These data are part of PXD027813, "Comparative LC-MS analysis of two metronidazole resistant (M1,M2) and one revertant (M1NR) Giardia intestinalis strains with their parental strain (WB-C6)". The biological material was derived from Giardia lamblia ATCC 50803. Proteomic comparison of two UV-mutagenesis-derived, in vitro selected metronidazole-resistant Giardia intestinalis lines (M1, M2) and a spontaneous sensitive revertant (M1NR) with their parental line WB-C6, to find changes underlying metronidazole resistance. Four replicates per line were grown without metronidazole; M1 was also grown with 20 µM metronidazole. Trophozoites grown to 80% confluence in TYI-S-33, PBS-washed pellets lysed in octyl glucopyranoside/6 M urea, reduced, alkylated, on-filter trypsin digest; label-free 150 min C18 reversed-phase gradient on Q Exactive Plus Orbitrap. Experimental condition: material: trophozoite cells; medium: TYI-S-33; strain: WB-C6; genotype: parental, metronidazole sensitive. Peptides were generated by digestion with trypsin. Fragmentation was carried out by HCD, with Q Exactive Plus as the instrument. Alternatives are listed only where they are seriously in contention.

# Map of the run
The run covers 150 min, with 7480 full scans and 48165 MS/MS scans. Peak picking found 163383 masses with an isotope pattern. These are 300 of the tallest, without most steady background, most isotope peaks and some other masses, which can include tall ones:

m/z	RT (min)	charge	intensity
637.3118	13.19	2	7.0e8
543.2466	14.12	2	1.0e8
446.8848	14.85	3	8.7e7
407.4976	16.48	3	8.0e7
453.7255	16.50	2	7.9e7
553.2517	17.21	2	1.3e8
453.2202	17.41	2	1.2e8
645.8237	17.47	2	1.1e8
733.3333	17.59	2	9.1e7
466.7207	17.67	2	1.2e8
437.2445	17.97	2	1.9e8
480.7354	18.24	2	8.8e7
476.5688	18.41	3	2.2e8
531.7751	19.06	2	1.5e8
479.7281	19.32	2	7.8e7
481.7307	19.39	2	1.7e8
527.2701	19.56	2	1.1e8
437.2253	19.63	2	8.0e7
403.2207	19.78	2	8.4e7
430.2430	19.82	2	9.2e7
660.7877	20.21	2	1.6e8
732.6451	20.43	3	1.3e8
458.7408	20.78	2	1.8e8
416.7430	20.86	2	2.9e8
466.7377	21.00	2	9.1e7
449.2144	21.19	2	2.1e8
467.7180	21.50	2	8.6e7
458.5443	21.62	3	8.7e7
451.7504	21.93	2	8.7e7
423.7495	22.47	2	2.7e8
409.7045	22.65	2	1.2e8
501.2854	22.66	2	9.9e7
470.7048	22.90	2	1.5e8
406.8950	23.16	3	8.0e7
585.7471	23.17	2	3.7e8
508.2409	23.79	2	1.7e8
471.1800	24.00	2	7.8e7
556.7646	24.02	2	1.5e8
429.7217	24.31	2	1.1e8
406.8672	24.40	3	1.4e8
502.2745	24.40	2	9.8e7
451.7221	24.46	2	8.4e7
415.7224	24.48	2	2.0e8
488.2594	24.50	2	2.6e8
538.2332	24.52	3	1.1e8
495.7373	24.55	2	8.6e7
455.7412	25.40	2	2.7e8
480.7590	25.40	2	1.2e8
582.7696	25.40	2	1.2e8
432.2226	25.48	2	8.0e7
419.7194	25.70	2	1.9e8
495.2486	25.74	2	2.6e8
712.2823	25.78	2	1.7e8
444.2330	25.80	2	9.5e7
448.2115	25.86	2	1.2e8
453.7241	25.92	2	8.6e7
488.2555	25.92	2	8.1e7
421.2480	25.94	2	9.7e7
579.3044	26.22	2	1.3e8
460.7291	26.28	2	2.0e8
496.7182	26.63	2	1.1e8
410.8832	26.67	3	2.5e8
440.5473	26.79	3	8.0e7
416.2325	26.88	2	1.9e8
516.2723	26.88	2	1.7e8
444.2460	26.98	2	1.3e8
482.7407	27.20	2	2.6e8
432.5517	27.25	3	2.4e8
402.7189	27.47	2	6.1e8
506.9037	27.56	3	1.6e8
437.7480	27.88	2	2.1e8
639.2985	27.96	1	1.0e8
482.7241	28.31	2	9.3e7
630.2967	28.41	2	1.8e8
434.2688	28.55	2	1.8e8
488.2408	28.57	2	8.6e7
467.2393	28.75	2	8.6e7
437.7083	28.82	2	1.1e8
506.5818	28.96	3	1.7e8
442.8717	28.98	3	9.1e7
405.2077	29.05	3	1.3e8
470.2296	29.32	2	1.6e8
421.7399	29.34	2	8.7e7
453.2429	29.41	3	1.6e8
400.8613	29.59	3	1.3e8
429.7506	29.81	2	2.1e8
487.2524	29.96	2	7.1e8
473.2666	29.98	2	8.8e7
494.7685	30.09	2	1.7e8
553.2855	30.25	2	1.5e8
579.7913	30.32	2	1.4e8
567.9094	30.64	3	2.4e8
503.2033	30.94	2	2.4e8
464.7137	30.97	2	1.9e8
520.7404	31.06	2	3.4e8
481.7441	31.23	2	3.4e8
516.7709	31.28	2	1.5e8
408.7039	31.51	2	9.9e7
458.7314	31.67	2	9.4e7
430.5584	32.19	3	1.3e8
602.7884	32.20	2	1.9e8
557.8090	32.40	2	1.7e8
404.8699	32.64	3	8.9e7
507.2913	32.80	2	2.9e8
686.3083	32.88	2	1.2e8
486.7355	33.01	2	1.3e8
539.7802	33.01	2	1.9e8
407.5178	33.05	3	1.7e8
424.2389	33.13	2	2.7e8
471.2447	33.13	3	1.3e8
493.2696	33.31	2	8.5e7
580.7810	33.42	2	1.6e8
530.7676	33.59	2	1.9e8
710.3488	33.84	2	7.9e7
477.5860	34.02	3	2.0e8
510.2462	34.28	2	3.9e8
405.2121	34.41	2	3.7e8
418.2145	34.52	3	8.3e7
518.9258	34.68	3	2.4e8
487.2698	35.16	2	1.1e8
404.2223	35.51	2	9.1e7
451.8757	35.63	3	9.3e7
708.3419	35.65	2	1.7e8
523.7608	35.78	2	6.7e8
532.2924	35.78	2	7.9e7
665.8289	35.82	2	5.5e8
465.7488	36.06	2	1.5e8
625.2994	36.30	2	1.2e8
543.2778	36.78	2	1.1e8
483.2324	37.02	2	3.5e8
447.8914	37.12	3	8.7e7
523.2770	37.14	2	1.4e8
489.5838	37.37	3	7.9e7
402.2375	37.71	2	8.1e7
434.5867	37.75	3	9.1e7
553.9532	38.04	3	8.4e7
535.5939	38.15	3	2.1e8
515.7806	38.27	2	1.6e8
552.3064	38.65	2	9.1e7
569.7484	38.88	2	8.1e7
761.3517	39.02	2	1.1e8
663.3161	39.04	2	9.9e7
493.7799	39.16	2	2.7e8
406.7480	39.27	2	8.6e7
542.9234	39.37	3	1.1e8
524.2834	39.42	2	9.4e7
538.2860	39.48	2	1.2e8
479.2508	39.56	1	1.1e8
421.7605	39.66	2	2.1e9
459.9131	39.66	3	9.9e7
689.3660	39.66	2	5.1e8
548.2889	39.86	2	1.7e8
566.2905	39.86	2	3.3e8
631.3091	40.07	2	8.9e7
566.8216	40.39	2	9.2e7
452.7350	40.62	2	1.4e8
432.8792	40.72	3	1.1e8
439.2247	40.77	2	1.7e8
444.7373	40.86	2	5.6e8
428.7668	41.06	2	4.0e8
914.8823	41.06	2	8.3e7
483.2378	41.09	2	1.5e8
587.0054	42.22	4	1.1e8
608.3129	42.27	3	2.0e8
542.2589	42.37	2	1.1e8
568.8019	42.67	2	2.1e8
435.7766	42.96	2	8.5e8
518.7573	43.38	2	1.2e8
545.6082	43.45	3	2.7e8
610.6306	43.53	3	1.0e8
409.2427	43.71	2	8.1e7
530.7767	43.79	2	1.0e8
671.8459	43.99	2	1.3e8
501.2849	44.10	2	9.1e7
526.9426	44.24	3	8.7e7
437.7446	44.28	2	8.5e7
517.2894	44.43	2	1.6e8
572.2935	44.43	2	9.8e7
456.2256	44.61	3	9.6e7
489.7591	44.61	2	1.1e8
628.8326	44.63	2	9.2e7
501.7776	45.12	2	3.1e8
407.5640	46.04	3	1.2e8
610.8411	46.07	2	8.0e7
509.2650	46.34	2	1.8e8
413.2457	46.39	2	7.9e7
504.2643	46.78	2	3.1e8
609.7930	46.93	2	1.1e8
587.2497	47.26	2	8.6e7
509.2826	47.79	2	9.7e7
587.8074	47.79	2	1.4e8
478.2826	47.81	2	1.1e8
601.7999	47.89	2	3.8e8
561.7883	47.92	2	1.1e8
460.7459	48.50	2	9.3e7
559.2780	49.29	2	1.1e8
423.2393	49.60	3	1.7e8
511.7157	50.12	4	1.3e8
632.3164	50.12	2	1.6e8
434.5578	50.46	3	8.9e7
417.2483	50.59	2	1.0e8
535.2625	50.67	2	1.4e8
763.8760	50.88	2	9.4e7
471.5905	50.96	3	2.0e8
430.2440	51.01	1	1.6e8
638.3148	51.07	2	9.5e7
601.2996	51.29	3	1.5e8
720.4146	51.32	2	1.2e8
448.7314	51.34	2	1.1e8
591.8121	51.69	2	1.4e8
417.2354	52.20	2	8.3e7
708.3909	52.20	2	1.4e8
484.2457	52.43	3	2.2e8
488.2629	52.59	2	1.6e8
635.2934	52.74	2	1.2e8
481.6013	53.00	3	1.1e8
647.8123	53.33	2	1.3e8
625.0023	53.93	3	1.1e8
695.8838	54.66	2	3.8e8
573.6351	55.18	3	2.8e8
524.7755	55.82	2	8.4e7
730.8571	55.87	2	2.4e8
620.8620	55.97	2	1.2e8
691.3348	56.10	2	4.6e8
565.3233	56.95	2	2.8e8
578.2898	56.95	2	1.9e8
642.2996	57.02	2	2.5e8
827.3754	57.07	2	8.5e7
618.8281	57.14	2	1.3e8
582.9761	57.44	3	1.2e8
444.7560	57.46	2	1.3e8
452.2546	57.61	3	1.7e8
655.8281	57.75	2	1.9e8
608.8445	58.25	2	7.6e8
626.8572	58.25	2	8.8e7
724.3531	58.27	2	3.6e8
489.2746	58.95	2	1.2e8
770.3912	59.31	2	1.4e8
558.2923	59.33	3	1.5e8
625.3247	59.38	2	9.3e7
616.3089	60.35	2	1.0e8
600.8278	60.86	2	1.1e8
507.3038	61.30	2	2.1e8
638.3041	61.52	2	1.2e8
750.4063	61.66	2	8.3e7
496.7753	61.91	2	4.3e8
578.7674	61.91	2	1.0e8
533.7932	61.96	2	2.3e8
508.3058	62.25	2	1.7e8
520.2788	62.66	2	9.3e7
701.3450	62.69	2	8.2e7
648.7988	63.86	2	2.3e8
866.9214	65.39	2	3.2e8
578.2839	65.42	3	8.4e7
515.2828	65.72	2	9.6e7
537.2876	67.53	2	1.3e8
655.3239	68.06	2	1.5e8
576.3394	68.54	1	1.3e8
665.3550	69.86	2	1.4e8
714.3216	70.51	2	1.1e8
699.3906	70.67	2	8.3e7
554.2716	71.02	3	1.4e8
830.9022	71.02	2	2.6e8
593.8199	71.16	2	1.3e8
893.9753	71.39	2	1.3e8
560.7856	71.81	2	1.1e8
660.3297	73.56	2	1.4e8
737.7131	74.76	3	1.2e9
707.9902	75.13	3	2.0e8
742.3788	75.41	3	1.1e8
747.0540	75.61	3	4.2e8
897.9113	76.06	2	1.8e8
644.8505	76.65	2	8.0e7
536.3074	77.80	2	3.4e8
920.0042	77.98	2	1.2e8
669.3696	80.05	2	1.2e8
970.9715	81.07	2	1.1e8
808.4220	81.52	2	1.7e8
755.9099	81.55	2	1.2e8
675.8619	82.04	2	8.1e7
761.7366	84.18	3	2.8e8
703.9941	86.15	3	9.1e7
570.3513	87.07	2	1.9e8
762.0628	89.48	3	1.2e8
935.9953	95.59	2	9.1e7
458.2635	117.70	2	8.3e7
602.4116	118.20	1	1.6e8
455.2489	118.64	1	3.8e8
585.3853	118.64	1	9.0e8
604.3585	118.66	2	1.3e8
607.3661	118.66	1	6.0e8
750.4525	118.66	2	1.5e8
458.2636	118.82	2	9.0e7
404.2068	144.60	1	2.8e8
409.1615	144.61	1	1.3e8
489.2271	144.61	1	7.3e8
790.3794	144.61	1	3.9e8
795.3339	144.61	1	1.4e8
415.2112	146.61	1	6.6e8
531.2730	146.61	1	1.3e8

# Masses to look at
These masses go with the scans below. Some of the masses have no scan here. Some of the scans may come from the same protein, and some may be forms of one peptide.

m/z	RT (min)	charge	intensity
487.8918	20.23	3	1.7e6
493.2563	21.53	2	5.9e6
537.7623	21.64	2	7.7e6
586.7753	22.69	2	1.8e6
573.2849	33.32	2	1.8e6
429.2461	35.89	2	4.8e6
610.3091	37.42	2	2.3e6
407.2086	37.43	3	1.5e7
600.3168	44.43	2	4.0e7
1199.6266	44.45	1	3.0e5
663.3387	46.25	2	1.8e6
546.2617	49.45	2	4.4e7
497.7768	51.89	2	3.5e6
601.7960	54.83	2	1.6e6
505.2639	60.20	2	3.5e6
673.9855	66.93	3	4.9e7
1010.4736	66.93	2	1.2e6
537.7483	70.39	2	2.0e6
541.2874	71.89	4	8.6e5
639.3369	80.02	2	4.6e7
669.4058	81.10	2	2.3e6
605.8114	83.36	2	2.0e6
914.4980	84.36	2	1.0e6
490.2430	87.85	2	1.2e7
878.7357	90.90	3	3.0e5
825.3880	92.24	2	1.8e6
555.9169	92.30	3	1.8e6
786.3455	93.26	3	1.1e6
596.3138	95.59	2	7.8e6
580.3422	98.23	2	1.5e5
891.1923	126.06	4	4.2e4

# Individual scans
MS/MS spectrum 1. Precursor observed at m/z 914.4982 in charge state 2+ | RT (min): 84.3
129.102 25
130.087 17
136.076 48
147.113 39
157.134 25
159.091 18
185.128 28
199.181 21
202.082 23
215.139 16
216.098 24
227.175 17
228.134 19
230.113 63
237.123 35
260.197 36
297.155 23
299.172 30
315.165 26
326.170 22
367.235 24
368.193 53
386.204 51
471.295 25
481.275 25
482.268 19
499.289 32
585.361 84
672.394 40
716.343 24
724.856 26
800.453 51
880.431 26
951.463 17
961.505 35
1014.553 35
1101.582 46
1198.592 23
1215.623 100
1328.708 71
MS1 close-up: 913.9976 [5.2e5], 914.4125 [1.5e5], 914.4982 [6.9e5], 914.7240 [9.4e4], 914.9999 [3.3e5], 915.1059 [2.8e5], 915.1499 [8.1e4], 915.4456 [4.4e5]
Call: ALNSLLNSVDGASPEVIK at M+1
How sure: confident
Protein: glycine--tRNA ligase (GL50803_009011, A8BLK0)
Peak labels: [(1215.623, "y12"), (585.361, "y5"), (1328.708, "y13"), (368.193, "b4-H2O"), (800.453, "y8"), (386.204, "b4"), (1101.582, "y11"), (672.394, "y6"), (147.113, "y1"), (260.197, "y2"), (1014.553, "y10"), (499.289, "b5"), (299.172, "b3"), (185.128, "b2"), (315.165, "internal LNS"), (481.275, "b5-H2O"), (471.295, "a5"), (129.102, "y1-H2O"), (157.134, "a2"), (216.098, "internal GAS"), (1198.592, "y12-NH3"), (202.082, "internal NS"), (297.155, "internal LNS-H2O"), (326.170, "internal PEV"), (199.181, "internal LL-CO"), (228.134, "internal LN"), (227.175, "internal LL"), (130.087, "y1-NH3")]

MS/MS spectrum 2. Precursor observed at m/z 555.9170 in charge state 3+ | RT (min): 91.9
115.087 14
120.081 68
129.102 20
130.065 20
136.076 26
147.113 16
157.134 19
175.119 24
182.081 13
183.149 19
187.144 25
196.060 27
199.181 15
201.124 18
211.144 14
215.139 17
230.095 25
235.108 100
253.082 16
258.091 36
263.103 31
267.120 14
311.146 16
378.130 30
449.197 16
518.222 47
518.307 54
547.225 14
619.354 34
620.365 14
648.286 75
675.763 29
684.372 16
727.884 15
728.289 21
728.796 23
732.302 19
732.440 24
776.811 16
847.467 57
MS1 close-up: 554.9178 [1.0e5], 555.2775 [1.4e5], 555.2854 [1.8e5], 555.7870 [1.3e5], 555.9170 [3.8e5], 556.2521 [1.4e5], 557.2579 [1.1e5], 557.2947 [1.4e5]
Call: LPC(+57.02)PVSDAEVEVELA + a calcium ion in place of two protons (+37.947 Da) (site open)
How sure: unlikely
Protein: Trophozoite antigen GTA-1 (GL50803_0017090, E2RU75), if the peptide is right
Peak labels: [(518.222, "y14+++"), (183.149, "a2"), (211.144, "b2")]

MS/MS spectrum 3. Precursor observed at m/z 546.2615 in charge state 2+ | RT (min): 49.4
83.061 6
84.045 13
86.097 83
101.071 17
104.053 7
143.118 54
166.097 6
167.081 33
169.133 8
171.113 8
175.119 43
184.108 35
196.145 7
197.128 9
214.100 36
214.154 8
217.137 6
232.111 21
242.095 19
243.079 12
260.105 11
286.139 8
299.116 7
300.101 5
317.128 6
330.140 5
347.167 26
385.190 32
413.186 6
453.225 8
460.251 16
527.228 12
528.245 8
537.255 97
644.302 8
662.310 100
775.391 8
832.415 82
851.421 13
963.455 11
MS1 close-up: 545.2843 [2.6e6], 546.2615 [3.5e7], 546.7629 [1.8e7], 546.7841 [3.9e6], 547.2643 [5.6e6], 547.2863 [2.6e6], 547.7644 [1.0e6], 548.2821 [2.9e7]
Call: QMGIDSLGDR
How sure: confident
Protein: Trophozoite antigen GTA-1 (GL50803_0017090, E2RU75)
Peak labels: [(662.310, "y6"), (537.255, "prec-H2O++"), (86.097, "immonium L/I"), (832.415, "y8"), (143.118, "internal GI-CO"), (175.119, "y1"), (347.167, "y3"), (232.111, "a2"), (242.095, "b2-H2O"), (101.071, "a1"), (460.251, "y4"), (84.045, "immonium Q-NH3"), (527.228, "b5-H2O"), (243.079, "b2-NH3"), (963.455, "y9"), (260.105, "b2"), (644.302, "y6-H2O"), (775.391, "y7"), (171.113, "internal GI"), (286.139, "internal GID"), (299.116, "b3-H2O"), (104.053, "immonium M"), (317.128, "b3"), (413.186, "b4-NH3"), (330.140, "y3-NH3"), (300.101, "b3-NH3")]

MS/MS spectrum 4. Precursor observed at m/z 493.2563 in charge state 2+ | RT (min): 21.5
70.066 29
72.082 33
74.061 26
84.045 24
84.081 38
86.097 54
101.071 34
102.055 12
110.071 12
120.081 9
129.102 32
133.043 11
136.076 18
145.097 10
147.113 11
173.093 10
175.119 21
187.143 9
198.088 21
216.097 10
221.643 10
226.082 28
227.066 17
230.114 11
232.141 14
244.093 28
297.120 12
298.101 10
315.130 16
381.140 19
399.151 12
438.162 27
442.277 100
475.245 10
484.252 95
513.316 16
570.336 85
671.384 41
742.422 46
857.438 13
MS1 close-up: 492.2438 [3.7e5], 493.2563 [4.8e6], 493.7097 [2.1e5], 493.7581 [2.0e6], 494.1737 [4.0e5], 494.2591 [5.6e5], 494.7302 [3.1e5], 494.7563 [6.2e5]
Call: QDATGAPIGR
How sure: confident
Protein: glycine--tRNA ligase (GL50803_009011, A8BLK0)
Peak labels: [(442.277, "y4"), (484.252, "prec-H2O++"), (570.336, "y6"), (86.097, "immonium L/I"), (742.422, "y8"), (671.384, "y7"), (101.071, "a1"), (70.066, "immonium P"), (244.093, "b2"), (226.082, "b2-H2O"), (74.061, "immonium T"), (84.045, "immonium Q-NH3"), (175.119, "y1"), (227.066, "b2-NH3"), (513.316, "y5"), (315.130, "b3"), (232.141, "y2"), (297.120, "b3-H2O"), (399.151, "b4-NH3"), (230.114, "internal ATG"), (145.097, "internal AT-CO"), (173.093, "internal AT"), (216.097, "a2"), (298.101, "b3-NH3")]

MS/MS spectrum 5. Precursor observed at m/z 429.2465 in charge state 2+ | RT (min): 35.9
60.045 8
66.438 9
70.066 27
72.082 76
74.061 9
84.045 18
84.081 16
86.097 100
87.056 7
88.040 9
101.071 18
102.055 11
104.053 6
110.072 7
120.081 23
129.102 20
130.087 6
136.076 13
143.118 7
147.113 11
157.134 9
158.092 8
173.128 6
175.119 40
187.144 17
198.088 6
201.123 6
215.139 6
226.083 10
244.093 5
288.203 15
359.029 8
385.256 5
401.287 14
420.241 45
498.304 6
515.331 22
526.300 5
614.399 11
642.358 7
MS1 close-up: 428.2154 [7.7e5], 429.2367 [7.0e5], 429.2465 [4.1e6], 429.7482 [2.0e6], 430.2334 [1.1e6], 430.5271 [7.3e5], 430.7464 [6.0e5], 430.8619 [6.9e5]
Call: QDVNLIR
How sure: probable
Protein: glycine--tRNA ligase (GL50803_009011, A8BLK0)
Peak labels: [(86.097, "immonium L/I"), (72.082, "immonium V"), (420.241, "prec-H2O++"), (175.119, "y1"), (515.331, "y4"), (101.071, "a1"), (84.045, "immonium Q-NH3"), (288.203, "y2"), (401.287, "y3"), (614.399, "y5"), (226.083, "b2-H2O"), (88.040, "immonium D"), (158.092, "y1-NH3"), (87.056, "immonium N"), (498.304, "y4-NH3"), (244.093, "b2")]

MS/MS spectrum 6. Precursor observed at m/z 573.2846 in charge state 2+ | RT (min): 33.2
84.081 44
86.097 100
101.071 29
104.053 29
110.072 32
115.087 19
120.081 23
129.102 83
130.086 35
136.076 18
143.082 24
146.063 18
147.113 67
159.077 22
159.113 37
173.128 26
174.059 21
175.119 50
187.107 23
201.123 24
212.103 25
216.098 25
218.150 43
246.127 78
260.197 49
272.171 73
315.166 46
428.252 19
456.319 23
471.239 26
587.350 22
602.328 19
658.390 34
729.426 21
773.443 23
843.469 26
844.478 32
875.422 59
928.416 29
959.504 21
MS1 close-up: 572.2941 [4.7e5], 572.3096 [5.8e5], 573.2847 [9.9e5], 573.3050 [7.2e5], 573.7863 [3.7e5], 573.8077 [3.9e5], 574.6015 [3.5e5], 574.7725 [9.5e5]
Call: (+42.01)-MDADRTPVAK
How sure: probable
Protein: Trophozoite antigen GTA-1 (GL50803_0017090, E2RU75)
Peak labels: [(129.102, "y1-H2O"), (147.113, "y1"), (84.081, "immonium K-NH3"), (218.150, "y2"), (130.086, "y1-NH3"), (928.416, "b8"), (104.053, "immonium M"), (201.123, "y2-NH3"), (174.059, "b1"), (146.063, "a1")]

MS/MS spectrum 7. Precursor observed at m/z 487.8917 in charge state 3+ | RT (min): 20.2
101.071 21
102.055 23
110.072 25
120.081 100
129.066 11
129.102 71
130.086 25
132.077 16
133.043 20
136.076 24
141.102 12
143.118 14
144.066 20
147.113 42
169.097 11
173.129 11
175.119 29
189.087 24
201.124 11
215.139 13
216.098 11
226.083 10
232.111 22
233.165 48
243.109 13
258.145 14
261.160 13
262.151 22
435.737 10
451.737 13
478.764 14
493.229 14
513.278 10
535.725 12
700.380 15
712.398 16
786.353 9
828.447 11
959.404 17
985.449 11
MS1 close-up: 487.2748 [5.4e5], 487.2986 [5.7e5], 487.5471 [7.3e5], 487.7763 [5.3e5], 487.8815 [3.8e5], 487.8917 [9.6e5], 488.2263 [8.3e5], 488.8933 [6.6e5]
Call: FLNQSTDDHEQK
How sure: probable
Protein: Uncharacterized protein (GL50803_007825, A8BK27)
Peak labels: [(120.081, "immonium F"), (129.102, "y1-H2O"), (233.165, "a2"), (147.113, "y1"), (110.072, "immonium H"), (130.086, "y1-NH3"), (102.055, "immonium E"), (101.071, "immonium Q"), (959.404, "y8"), (258.145, "y2-NH3"), (261.160, "b2"), (535.725, "y9-NH3++")]

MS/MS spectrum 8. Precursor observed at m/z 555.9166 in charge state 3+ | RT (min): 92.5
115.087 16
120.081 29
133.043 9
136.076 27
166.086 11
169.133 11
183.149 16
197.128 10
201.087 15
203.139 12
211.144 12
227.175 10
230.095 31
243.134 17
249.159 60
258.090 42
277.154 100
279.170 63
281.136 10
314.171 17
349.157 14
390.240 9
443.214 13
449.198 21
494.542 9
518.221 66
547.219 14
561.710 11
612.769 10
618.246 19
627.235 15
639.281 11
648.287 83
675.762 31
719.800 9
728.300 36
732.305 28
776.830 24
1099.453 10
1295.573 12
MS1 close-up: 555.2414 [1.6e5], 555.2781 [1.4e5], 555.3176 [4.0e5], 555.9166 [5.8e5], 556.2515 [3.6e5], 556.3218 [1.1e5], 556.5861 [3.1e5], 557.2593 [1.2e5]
Call: LPC(+57.02)PVSDAEVEVELA, carrying a calcium ion in place of two protons (+37.947 Da) at an undetermined site
How sure: possible
Protein: Trophozoite antigen GTA-1 (GL50803_0017090, E2RU75), if the peptide is right
Peak labels: [(518.221, "y14+++"), (314.171, "y3-H2O"), (183.149, "a2"), (1295.573, "y12"), (211.144, "b2"), (203.139, "y2"), (1099.453, "y10"), (133.043, "immonium C(cam)")]

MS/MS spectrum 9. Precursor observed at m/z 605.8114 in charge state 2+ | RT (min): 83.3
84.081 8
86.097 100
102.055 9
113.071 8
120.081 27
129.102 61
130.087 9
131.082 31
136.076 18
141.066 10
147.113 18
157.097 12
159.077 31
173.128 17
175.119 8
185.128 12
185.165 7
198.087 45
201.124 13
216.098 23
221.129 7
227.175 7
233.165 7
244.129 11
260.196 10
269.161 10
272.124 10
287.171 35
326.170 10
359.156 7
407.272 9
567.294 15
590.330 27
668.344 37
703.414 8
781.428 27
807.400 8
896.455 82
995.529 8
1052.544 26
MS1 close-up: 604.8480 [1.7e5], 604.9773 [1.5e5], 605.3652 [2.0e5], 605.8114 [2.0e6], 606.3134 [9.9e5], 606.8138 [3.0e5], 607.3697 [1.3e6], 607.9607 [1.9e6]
Call: ASGVDLTC(+57.02)FLK
How sure: confident
Protein: glycine--tRNA ligase (GL50803_009011, A8BLK0)
Peak labels: [(86.097, "immonium L/I"), (896.455, "y7"), (129.102, "y1-H2O"), (198.087, "b3-H2O"), (668.344, "y5"), (131.082, "a2"), (159.077, "b2"), (120.081, "immonium F"), (781.428, "y6"), (1052.544, "y9"), (216.098, "b3"), (147.113, "y1"), (567.294, "y4"), (157.097, "internal GV"), (244.129, "internal SGV"), (141.066, "b2-H2O"), (260.196, "y2"), (272.124, "internal GVD"), (130.087, "y1-NH3"), (995.529, "y8"), (84.081, "immonium K-NH3"), (359.156, "internal SGVD")]

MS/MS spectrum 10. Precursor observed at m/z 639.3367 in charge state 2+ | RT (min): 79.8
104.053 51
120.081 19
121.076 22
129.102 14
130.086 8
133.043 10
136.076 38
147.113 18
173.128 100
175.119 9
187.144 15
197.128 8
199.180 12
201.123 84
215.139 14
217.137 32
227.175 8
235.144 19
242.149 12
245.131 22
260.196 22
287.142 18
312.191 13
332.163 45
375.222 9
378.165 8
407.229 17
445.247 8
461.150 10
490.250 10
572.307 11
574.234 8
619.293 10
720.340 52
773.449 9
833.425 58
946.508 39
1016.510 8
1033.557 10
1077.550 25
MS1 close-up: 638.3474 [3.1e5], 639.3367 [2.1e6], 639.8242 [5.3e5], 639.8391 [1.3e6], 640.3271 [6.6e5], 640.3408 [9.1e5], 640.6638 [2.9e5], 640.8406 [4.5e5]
Call: SLMLLTEDDLK
How sure: confident
Protein: Trophozoite antigen GTA-1 (GL50803_0017090, E2RU75)
Peak labels: [(173.128, "a2"), (201.123, "b2"), (833.425, "y7"), (720.340, "y6"), (104.053, "immonium M"), (332.163, "b3"), (946.508, "y8"), (217.137, "internal LM-CO"), (1077.550, "y9"), (245.131, "internal LM"), (260.196, "y2"), (147.113, "y1"), (187.144, "internal LT-CO"), (129.102, "y1-H2O"), (215.139, "internal LT"), (199.180, "internal LL-CO"), (490.250, "y4"), (619.293, "y5"), (461.150, "internal TEDD"), (375.222, "y3"), (227.175, "internal LL"), (130.086, "y1-NH3"), (445.247, "b4"), (197.128, "internal LT-H2O")]

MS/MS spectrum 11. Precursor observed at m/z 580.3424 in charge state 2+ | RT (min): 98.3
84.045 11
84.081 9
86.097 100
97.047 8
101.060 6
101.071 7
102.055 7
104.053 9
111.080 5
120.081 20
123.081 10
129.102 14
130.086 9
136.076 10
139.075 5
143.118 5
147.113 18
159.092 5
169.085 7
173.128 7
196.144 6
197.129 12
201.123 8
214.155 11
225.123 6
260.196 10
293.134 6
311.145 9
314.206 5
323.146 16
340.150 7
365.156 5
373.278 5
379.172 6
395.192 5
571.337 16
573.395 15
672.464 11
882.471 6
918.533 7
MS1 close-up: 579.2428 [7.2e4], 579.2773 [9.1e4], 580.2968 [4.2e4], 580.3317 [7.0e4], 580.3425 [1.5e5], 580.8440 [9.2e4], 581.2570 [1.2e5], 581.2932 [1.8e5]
Call: QLDMVSLLLK
How sure: confident
Protein: Ankyrin repeat protein 1 (GL50803_003760, E2RTW0)
Peak labels: [(86.097, "immonium L/I"), (147.113, "y1"), (571.337, "prec-H2O++"), (573.395, "y5"), (129.102, "y1-H2O"), (672.464, "y6"), (84.045, "immonium Q-NH3"), (214.155, "a2"), (260.196, "y2"), (84.081, "immonium K-NH3"), (130.086, "y1-NH3"), (104.053, "immonium M"), (201.123, "internal SL"), (340.150, "b3-NH3"), (101.071, "a1"), (918.533, "y8"), (173.128, "internal SL-CO"), (882.471, "b8-H2O"), (225.123, "b2-NH3"), (314.206, "internal SLL"), (373.278, "y3")]

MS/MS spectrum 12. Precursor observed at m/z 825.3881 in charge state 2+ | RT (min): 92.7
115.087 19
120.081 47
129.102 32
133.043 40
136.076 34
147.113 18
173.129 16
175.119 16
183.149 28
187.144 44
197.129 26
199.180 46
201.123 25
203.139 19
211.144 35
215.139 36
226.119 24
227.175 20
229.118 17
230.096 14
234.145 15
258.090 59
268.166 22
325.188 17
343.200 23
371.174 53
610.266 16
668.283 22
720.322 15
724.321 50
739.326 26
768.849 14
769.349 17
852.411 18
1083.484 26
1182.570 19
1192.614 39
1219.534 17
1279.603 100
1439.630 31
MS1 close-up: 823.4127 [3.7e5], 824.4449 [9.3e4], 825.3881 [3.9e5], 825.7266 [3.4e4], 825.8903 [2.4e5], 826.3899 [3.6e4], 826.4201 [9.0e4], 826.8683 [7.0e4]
Call: LPC(+57.02)PVSDAEVEVELA plus a sodium ion in place of a proton (+21.982 Da), site not determined
How sure: probable
Protein: Trophozoite antigen GTA-1 (GL50803_0017090, E2RU75)
Peak labels: [(1279.603, "y12"), (371.174, "b3"), (133.043, "immonium C(cam)"), (211.144, "b2"), (1439.630, "y13"), (183.149, "a2"), (1083.484, "y10"), (203.139, "y2"), (1219.534, "b11"), (769.349, "b7")]

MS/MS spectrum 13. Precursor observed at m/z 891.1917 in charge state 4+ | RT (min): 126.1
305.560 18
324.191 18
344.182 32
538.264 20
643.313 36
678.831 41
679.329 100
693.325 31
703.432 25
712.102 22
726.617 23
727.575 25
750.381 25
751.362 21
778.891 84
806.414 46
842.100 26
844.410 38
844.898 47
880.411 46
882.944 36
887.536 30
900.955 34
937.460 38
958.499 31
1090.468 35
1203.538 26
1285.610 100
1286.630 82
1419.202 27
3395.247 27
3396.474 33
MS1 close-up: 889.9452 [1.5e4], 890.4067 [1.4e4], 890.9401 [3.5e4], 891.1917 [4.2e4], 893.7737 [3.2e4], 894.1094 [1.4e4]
Call: TELTEENSGEIVTLELIMSLAPNHMSAIC(+57.02)TVR at M+3
How sure: probable
Protein: Trophozoite antigen GTA-1 (GL50803_0017090, E2RU75)
Peak labels: [(1285.610, "y11"), (679.329, "y12++ isotope"), (778.891, "y14++"), (806.414, "y7"), (678.831, "y12++"), (937.460, "y8"), (844.410, "y15++"), (643.313, "y11++"), (1090.468, "b10"), (900.955, "y16++"), (344.182, "b3"), (1203.538, "b11")]

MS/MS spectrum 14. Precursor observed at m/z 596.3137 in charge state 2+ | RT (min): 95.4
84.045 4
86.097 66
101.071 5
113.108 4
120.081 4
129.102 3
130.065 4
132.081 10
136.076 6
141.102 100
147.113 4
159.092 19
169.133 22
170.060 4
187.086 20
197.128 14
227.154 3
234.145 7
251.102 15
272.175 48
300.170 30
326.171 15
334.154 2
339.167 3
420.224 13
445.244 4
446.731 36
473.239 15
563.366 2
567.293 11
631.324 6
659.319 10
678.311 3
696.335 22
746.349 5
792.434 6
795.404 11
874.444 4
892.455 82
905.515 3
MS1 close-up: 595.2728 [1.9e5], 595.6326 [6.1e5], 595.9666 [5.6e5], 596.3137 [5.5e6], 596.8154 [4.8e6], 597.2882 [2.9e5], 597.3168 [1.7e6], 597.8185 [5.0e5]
Call: IWPVEFWSK
How sure: confident
Protein: Trophozoite antigen GTA-1 (GL50803_0017090, E2RU75)
Peak labels: [(892.455, "y7"), (86.097, "immonium L/I"), (272.175, "a2"), (446.731, "y7++"), (300.170, "b2"), (696.335, "y5"), (169.133, "internal PV-CO"), (159.092, "immonium W"), (473.239, "internal PVEF"), (326.171, "internal PVE"), (197.128, "internal PV"), (420.224, "y3"), (567.293, "y4"), (795.404, "y6"), (659.319, "internal PVEFW"), (234.145, "y2"), (746.349, "internal PVEFWS"), (147.113, "y1"), (120.081, "immonium F"), (874.444, "y7-H2O"), (84.045, "immonium E-H2O"), (129.102, "y1-H2O"), (334.154, "internal FW")]

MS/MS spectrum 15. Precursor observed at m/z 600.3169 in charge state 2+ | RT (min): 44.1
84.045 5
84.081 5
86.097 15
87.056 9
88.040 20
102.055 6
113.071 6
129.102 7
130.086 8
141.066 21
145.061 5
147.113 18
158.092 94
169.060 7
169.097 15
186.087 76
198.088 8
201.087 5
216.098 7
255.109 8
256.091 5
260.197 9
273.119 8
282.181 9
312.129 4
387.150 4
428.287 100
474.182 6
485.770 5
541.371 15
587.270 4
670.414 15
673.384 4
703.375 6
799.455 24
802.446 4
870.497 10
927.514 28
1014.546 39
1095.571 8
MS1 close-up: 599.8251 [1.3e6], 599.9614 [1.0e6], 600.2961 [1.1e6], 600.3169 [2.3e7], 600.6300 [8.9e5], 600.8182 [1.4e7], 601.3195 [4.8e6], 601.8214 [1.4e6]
Call: NASGAEEIPAIK
How sure: confident
Protein: Trophozoite antigen GTA-1 (GL50803_0017090, E2RU75)
Peak labels: [(428.287, "y4"), (158.092, "a2"), (186.087, "b2"), (1014.546, "y10"), (927.514, "y9"), (799.455, "y7"), (147.113, "y1"), (670.414, "y6"), (541.371, "y5"), (169.097, "internal PA"), (86.097, "immonium L/I"), (870.497, "y8"), (282.181, "internal IPA"), (260.197, "y2"), (87.056, "a1"), (198.088, "internal ASG-H2O"), (255.109, "b3-H2O"), (273.119, "b3"), (130.086, "y1-NH3"), (216.098, "internal ASG"), (169.060, "b2-NH3"), (129.102, "y1-H2O"), (102.055, "immonium E"), (145.061, "internal SG"), (256.091, "b3-NH3"), (84.081, "immonium K-NH3"), (201.087, "internal AE"), (84.045, "immonium E-H2O"), (312.129, "b4-H2O"), (387.150, "internal GAEE")]

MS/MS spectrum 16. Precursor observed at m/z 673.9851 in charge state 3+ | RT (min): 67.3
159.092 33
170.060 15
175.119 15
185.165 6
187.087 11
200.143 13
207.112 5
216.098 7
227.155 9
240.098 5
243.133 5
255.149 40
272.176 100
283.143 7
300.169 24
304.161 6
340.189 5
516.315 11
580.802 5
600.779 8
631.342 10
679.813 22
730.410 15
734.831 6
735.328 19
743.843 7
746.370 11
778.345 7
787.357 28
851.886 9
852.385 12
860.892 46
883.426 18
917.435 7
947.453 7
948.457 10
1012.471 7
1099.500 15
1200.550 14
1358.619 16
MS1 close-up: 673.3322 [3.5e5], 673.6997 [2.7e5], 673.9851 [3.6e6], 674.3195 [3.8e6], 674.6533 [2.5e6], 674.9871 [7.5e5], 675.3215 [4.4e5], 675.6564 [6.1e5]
Call: WIFSQGTTSEHDDVIER
How sure: confident
Protein: Trophozoite antigen GTA-1 (GL50803_0017090, E2RU75)
Peak labels: [(272.176, "a2"), (860.892, "y15++"), (159.092, "immonium W"), (787.357, "y14++"), (300.169, "b2"), (679.813, "y12++"), (735.328, "y13-NH3++"), (883.426, "y7"), (1358.619, "y12"), (175.119, "y1"), (1099.500, "y9"), (1200.550, "y10"), (852.385, "y15-NH3++"), (516.315, "y4"), (746.370, "y6"), (631.342, "y5"), (851.886, "y15-H2O++"), (600.779, "y10++"), (917.435, "y16++"), (216.098, "internal SQ"), (1012.471, "y8"), (743.843, "y13++"), (304.161, "y2"), (734.831, "y13-H2O++"), (243.133, "internal IE")]

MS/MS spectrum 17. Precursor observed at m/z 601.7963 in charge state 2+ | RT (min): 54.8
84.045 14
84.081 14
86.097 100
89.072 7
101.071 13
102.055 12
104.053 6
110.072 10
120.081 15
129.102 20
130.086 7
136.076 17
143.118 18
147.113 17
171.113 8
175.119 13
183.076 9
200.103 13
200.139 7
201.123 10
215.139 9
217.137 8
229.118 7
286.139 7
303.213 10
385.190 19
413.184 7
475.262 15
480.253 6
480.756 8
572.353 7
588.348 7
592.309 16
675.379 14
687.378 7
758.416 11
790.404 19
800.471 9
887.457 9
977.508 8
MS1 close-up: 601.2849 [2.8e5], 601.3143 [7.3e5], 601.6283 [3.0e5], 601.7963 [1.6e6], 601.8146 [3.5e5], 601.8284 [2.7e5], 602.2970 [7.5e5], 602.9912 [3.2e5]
Call: (-17.03)-QMGIDSLGDRK
How sure: confident
Protein: Trophozoite antigen GTA-1 (GL50803_0017090, E2RU75)
Peak labels: [(86.097, "immonium L/I"), (129.102, "y1-H2O"), (790.404, "y7"), (385.190, "a4"), (143.118, "internal GI-CO"), (147.113, "y1"), (475.262, "y4"), (84.081, "immonium K-NH3"), (675.379, "y6"), (84.045, "a1"), (101.071, "immonium Q"), (201.123, "internal SL"), (303.213, "y2"), (480.756, "y9++"), (171.113, "internal GI"), (130.086, "y1-NH3"), (286.139, "internal GID"), (413.184, "b4"), (229.118, "internal ID"), (588.348, "y5"), (104.053, "immonium M")]

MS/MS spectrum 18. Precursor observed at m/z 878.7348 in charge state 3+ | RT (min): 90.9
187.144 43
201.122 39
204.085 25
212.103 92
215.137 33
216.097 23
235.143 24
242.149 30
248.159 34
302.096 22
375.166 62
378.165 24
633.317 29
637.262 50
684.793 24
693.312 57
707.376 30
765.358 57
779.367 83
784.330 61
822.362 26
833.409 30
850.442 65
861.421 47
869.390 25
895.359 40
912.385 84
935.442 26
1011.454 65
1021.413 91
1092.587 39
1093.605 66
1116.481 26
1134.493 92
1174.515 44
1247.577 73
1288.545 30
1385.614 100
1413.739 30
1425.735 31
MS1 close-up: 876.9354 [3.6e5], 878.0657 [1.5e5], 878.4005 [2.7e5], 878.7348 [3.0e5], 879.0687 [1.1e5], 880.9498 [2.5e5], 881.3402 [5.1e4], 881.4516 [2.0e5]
Call: DGEAEKDFEILPNYVQFNC(+57.02)DTK at M+2
How sure: confident
Protein: glycine--tRNA ligase (GL50803_009011, A8BLK0)
Peak labels: [(1385.614, "y11"), (212.103, "internal PN"), (1134.493, "b10"), (1021.413, "b9"), (912.385, "y7"), (1247.577, "b11"), (1011.454, "y8"), (375.166, "internal PNY"), (784.330, "y6"), (693.312, "y11++"), (637.262, "y5"), (1174.515, "y9"), (895.359, "y7-NH3"), (248.159, "y2"), (1288.545, "y10"), (935.442, "y15-H2O++"), (1116.481, "b10-H2O"), (684.793, "y11-NH3++"), (302.096, "b3")]

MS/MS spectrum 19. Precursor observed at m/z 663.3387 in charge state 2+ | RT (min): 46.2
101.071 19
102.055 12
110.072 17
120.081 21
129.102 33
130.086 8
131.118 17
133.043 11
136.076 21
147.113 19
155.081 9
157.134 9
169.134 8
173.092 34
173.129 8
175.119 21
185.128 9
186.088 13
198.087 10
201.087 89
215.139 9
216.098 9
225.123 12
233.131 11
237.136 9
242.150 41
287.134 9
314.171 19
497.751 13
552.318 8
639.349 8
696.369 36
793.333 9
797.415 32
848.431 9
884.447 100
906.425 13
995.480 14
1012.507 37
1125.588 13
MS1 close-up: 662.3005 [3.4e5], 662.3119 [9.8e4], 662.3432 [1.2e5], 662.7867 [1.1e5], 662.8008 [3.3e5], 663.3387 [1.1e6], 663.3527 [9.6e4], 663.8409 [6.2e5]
Call: AELQSTGSYTLR
How sure: confident
Protein: glycine--tRNA ligase (GL50803_009011, A8BLK0)
Peak labels: [(884.447, "y8"), (201.087, "b2"), (242.150, "internal LQ"), (1012.507, "y9"), (696.369, "y6"), (173.092, "a2"), (797.415, "y7"), (175.119, "y1"), (136.076, "immonium Y"), (314.171, "b3"), (101.071, "immonium Q"), (995.480, "y9-NH3"), (497.751, "y9-H2O++"), (1125.588, "y10"), (102.055, "immonium E"), (198.087, "internal QS-H2O"), (215.139, "internal TL"), (216.098, "internal QS"), (639.349, "y5"), (552.318, "y4")]

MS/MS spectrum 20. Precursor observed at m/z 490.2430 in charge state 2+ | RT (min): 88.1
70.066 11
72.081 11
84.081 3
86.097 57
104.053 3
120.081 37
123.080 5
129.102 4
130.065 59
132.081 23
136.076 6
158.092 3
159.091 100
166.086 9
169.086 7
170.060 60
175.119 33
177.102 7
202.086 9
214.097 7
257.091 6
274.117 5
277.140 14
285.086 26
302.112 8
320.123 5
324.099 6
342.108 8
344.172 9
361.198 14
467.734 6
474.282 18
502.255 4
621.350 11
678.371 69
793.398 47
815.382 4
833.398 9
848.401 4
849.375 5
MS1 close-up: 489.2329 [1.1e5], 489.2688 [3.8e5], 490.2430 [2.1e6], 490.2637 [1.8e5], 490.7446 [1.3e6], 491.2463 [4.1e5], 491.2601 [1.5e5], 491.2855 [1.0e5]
Call: WDGFLWR
How sure: confident
Protein: Trophozoite antigen GTA-1 (GL50803_0017090, E2RU75)
Peak labels: [(159.091, "immonium W"), (678.371, "y5"), (86.097, "immonium L/I"), (793.398, "y6"), (120.081, "immonium F"), (175.119, "y1"), (474.282, "y3"), (361.198, "y2"), (621.350, "y4"), (344.172, "y2-NH3"), (302.112, "b2"), (320.123, "internal DGF"), (274.117, "a2"), (158.092, "y1-NH3")]

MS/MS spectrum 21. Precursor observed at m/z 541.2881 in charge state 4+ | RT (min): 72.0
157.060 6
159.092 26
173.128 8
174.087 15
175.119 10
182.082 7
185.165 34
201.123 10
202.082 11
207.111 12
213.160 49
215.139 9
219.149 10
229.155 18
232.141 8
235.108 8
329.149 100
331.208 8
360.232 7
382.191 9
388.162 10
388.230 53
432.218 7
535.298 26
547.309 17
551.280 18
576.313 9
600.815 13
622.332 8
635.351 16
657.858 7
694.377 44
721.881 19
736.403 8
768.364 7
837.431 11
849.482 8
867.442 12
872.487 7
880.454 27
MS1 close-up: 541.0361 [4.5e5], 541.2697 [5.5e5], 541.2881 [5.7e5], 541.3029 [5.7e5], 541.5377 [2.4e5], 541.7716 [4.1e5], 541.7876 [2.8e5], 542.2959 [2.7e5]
Call: MLHGESIVPHVIEPSFGVGR at M+1
How sure: confident
Protein: glycine--tRNA ligase (GL50803_009011, A8BLK0)
Peak labels: [(388.230, "y4"), (535.298, "y5"), (721.881, "b13++"), (551.280, "b10++"), (600.815, "b11++"), (867.442, "b8"), (175.119, "y1"), (382.191, "b3"), (576.313, "internal PHVIE"), (622.332, "y6"), (232.141, "y2"), (331.208, "y3"), (768.364, "b7")]

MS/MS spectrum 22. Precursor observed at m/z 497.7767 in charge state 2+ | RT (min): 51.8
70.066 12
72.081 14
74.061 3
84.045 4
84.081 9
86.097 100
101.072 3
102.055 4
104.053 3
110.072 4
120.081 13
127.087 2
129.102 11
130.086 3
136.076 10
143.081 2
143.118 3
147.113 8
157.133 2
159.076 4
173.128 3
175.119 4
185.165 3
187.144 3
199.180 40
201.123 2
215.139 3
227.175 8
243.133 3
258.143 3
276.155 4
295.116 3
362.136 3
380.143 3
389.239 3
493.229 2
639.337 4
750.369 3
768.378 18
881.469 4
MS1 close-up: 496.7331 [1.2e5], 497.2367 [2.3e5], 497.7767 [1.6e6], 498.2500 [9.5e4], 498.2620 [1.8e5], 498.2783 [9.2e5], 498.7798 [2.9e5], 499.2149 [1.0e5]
Call: LIESYLEK
How sure: confident
Protein: glycine--tRNA ligase (GL50803_009011, A8BLK0)
Peak labels: [(86.097, "immonium L/I"), (199.180, "a2"), (768.378, "y6"), (129.102, "y1-H2O"), (136.076, "immonium Y"), (84.081, "immonium K-NH3"), (227.175, "b2"), (147.113, "y1"), (276.155, "y2"), (639.337, "y5"), (84.045, "immonium E-H2O"), (102.055, "immonium E"), (881.469, "y7"), (130.086, "y1-NH3"), (362.136, "internal ESY-H2O"), (380.143, "internal ESY"), (389.239, "y3"), (215.139, "internal IE-CO"), (750.369, "y6-H2O"), (258.143, "y2-H2O"), (243.133, "internal IE"), (493.229, "internal IESY")]

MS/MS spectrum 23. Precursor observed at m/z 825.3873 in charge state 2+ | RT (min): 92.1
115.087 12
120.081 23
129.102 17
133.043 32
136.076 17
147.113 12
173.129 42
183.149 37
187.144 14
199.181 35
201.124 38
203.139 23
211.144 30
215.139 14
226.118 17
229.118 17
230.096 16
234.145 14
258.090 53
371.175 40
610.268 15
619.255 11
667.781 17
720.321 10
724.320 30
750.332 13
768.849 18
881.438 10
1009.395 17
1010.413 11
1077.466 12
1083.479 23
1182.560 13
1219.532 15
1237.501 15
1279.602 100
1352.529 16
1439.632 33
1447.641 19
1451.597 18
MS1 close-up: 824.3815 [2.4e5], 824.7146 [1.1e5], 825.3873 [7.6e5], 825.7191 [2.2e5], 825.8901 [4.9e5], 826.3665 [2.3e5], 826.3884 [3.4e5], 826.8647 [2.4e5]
The same precursor as scan 12. The peaks in common include scan 12's b2, b3, b11, y2, y10, y12 and y13.
Call: LPC(+57.02)PVSDAEVEVELA plus a sodium ion in place of a proton (+21.982 Da), site not determined
How sure: probable
Protein: Trophozoite antigen GTA-1 (GL50803_0017090, E2RU75)
Peak labels: [(1279.602, "y12"), (371.175, "b3"), (183.149, "a2"), (1439.632, "y13"), (133.043, "immonium C(cam)"), (211.144, "b2"), (203.139, "y2"), (1083.479, "y10"), (1447.641, "b13"), (1219.532, "b11"), (1182.560, "y11")]

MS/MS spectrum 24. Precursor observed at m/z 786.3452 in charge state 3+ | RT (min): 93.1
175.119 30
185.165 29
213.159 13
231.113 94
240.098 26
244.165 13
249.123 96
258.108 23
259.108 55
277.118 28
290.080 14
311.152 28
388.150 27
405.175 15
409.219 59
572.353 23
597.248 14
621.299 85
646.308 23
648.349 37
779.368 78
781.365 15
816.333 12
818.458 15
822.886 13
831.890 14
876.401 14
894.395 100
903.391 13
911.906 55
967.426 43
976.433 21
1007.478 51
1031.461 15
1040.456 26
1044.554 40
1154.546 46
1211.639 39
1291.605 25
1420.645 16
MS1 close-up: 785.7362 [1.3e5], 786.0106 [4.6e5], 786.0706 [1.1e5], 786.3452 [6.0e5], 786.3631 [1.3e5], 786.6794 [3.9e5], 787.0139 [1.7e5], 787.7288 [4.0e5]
Call: EFEQC(+57.02)EIEHFIDGTPDSFR at M+1
How sure: confident
Protein: glycine--tRNA ligase (GL50803_009011, A8BLK0)
Peak labels: [(894.395, "y8"), (249.123, "a2"), (621.299, "y5"), (779.368, "y7"), (409.219, "y3"), (259.108, "b2-H2O"), (911.906, "y15++"), (1007.478, "y9"), (1154.546, "y10"), (967.426, "y16-NH3++"), (175.119, "y1"), (277.118, "b2"), (311.152, "y5++"), (388.150, "b3-H2O"), (240.098, "internal EQ-H2O"), (1040.456, "y17++"), (1291.605, "y11"), (646.308, "y11++"), (258.108, "internal EQ"), (1420.645, "y12"), (1031.461, "y17-H2O++"), (405.175, "internal FEQ"), (290.080, "internal C(+57.02)E"), (831.890, "y14++"), (822.886, "y14-H2O++"), (903.391, "y15-NH3++")]

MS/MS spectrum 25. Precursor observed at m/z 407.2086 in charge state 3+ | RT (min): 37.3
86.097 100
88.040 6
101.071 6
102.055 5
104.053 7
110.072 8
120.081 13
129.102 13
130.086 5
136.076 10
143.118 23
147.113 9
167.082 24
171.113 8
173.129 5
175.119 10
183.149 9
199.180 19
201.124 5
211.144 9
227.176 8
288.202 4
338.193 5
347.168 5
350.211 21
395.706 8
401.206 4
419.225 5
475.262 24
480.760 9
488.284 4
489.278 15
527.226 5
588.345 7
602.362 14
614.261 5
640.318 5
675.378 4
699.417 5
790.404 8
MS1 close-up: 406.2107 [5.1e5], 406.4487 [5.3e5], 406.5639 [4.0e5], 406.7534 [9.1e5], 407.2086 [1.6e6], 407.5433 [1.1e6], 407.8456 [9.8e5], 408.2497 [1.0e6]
Relative to scan 17, this peptide measures about 17.03 Da heavier. Recurring here: scan 17's y1, y4, y5, y6, y7 and y9++.
Call: QMGIDSLGDRK
How sure: confident
Protein: Trophozoite antigen GTA-1 (GL50803_0017090, E2RU75)
Peak labels: [(86.097, "immonium L/I"), (475.262, "y4"), (143.118, "internal GI-CO"), (129.102, "y1-H2O"), (147.113, "y1"), (480.760, "y9++"), (395.706, "y7++"), (171.113, "internal GI"), (790.404, "y7"), (588.345, "y5"), (104.053, "immonium M"), (88.040, "immonium D"), (101.071, "a1"), (201.124, "internal SL"), (614.261, "b6-H2O"), (527.226, "b5-H2O"), (338.193, "y6++"), (173.129, "internal SL-CO"), (130.086, "y1-NH3"), (401.206, "prec-H2O+++"), (675.378, "y6")]

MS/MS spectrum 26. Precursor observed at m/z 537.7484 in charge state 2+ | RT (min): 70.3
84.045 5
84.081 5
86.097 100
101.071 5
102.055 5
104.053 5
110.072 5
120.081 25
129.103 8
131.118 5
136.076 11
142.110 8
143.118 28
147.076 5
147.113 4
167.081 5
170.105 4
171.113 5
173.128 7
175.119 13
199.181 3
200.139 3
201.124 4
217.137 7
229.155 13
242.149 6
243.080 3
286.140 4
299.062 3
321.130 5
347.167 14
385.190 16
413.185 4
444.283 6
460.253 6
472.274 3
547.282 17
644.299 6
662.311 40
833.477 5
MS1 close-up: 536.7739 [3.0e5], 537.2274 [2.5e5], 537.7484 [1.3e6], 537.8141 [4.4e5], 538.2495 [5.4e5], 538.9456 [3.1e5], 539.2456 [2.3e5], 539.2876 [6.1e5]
Compared with scan 3, the neutral mass is about 17.03 Da lighter. Shared peaks include scan 3's y1, y3, y4 and y6. Moved by the same mass: scan 3's b2 to 243.080.
Call: (-17.03)-QMGIDSLGDR
How sure: confident
Protein: Trophozoite antigen GTA-1 (GL50803_0017090, E2RU75)
Peak labels: [(86.097, "immonium L/I"), (662.311, "y6"), (143.118, "internal GI-CO"), (547.282, "y5"), (385.190, "a4"), (347.167, "y3"), (175.119, "y1"), (173.128, "internal SL-CO"), (644.299, "y6-H2O"), (460.253, "y4"), (171.113, "internal GI"), (84.045, "a1"), (101.071, "immonium Q"), (104.053, "immonium M"), (286.140, "internal GID"), (201.124, "internal SL"), (413.185, "b4"), (243.080, "b2")]

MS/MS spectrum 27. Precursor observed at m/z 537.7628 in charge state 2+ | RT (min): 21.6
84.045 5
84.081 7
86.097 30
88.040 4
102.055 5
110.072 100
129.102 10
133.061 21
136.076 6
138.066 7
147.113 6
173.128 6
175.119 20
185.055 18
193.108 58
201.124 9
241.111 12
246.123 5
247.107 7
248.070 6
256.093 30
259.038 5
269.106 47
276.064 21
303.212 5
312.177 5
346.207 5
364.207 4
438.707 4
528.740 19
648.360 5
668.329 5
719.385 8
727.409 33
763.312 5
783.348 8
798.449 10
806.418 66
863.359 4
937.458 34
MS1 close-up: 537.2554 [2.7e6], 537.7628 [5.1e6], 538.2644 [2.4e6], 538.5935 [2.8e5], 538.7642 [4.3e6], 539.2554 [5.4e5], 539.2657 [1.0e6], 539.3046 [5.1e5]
Call: HMSAIC(+57.02)TVR
How sure: confident
Protein: Trophozoite antigen GTA-1 (GL50803_0017090, E2RU75)
Peak labels: [(110.072, "immonium H"), (806.418, "y7"), (269.106, "b2"), (937.458, "y8"), (86.097, "immonium L/I"), (175.119, "y1"), (241.111, "a2"), (201.124, "internal TV"), (719.385, "y6"), (173.128, "internal TV-CO")]

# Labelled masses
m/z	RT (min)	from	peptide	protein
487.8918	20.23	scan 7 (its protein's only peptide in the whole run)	FLNQSTDDHEQK	Uncharacterized protein (A8BK27) (rests on one peptide)
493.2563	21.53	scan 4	QDATGAPIGR	glycine--tRNA ligase (A8BLK0)
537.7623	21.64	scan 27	HMSAIC(+57.02)TVR	Trophozoite antigen GTA-1 (E2RU75)
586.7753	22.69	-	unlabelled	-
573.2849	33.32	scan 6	(+42.01)-MDADRTPVAK	Trophozoite antigen GTA-1 (E2RU75)
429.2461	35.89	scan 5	QDVNLIR	glycine--tRNA ligase (A8BLK0)
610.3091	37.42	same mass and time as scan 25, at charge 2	QMGIDSLGDRK	Trophozoite antigen GTA-1 (E2RU75)
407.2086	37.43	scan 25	QMGIDSLGDRK	Trophozoite antigen GTA-1 (E2RU75)
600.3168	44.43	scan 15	NASGAEEIPAIK	Trophozoite antigen GTA-1 (E2RU75)
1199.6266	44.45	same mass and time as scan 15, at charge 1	NASGAEEIPAIK	Trophozoite antigen GTA-1 (E2RU75)
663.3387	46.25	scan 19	AELQSTGSYTLR	glycine--tRNA ligase (A8BLK0)
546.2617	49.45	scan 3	QMGIDSLGDR	Trophozoite antigen GTA-1 (E2RU75)
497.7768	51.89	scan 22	LIESYLEK	glycine--tRNA ligase (A8BLK0)
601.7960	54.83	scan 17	(-17.03)-QMGIDSLGDRK	Trophozoite antigen GTA-1 (E2RU75)
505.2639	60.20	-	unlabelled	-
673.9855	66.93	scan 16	WIFSQGTTSEHDDVIER	Trophozoite antigen GTA-1 (E2RU75)
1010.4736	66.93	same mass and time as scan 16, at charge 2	WIFSQGTTSEHDDVIER	Trophozoite antigen GTA-1 (E2RU75)
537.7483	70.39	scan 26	(-17.03)-QMGIDSLGDR	Trophozoite antigen GTA-1 (E2RU75)
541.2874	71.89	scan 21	MLHGESIVPHVIEPSFGVGR at M+1	glycine--tRNA ligase (A8BLK0)
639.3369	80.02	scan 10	SLMLLTEDDLK	Trophozoite antigen GTA-1 (E2RU75)
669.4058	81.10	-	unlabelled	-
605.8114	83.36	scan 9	ASGVDLTC(+57.02)FLK	glycine--tRNA ligase (A8BLK0)
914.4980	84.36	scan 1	ALNSLLNSVDGASPEVIK at M+1	glycine--tRNA ligase (A8BLK0)
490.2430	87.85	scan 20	WDGFLWR	Trophozoite antigen GTA-1 (E2RU75)
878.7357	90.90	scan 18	DGEAEKDFEILPNYVQFNC(+57.02)DTK at M+2	glycine--tRNA ligase (A8BLK0)
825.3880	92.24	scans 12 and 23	LPC(+57.02)PVSDAEVEVELA plus a sodium ion in place of a proton (+21.982 Da), site not determined	Trophozoite antigen GTA-1 (E2RU75)
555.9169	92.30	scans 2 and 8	LPC(+57.02)PVSDAEVEVELA + a calcium ion in place of two protons (+37.947 Da) (site open) (only a guess)	Trophozoite antigen GTA-1 (E2RU75), if the peptide is right
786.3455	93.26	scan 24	EFEQC(+57.02)EIEHFIDGTPDSFR at M+1	glycine--tRNA ligase (A8BLK0)
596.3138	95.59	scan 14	IWPVEFWSK	Trophozoite antigen GTA-1 (E2RU75)
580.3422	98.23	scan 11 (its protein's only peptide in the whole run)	QLDMVSLLLK	Ankyrin repeat protein 1 (E2RTW0) (rests on one peptide)
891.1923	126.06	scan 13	TELTEENSGEIVTLELIMSLAPNHMSAIC(+57.02)TVR at M+3	Trophozoite antigen GTA-1 (E2RU75)

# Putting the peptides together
- Scans 1, 4, 5, 9, 18, 19, 21, 22 and 24: 9 peptides of glycine--tRNA ligase (GL50803_009011, A8BLK0). These scans cover residues 99-106, 122-139, 227-245, 360-370, 395-401, 417-428, 433-474 and 538-547 of its 621 residues.
- Scans 3, 6, 10, 12, 13, 14, 15, 16, 17, 20, 23, 25, 26 and 27: 11 peptides of Trophozoite antigen GTA-1 (GL50803_0017090, E2RU75). These scans cover residues 1-19, 47-68, 80-130, 133-149 and 167-181 of its 181 residues. Scans 2 and 8 may belong here too.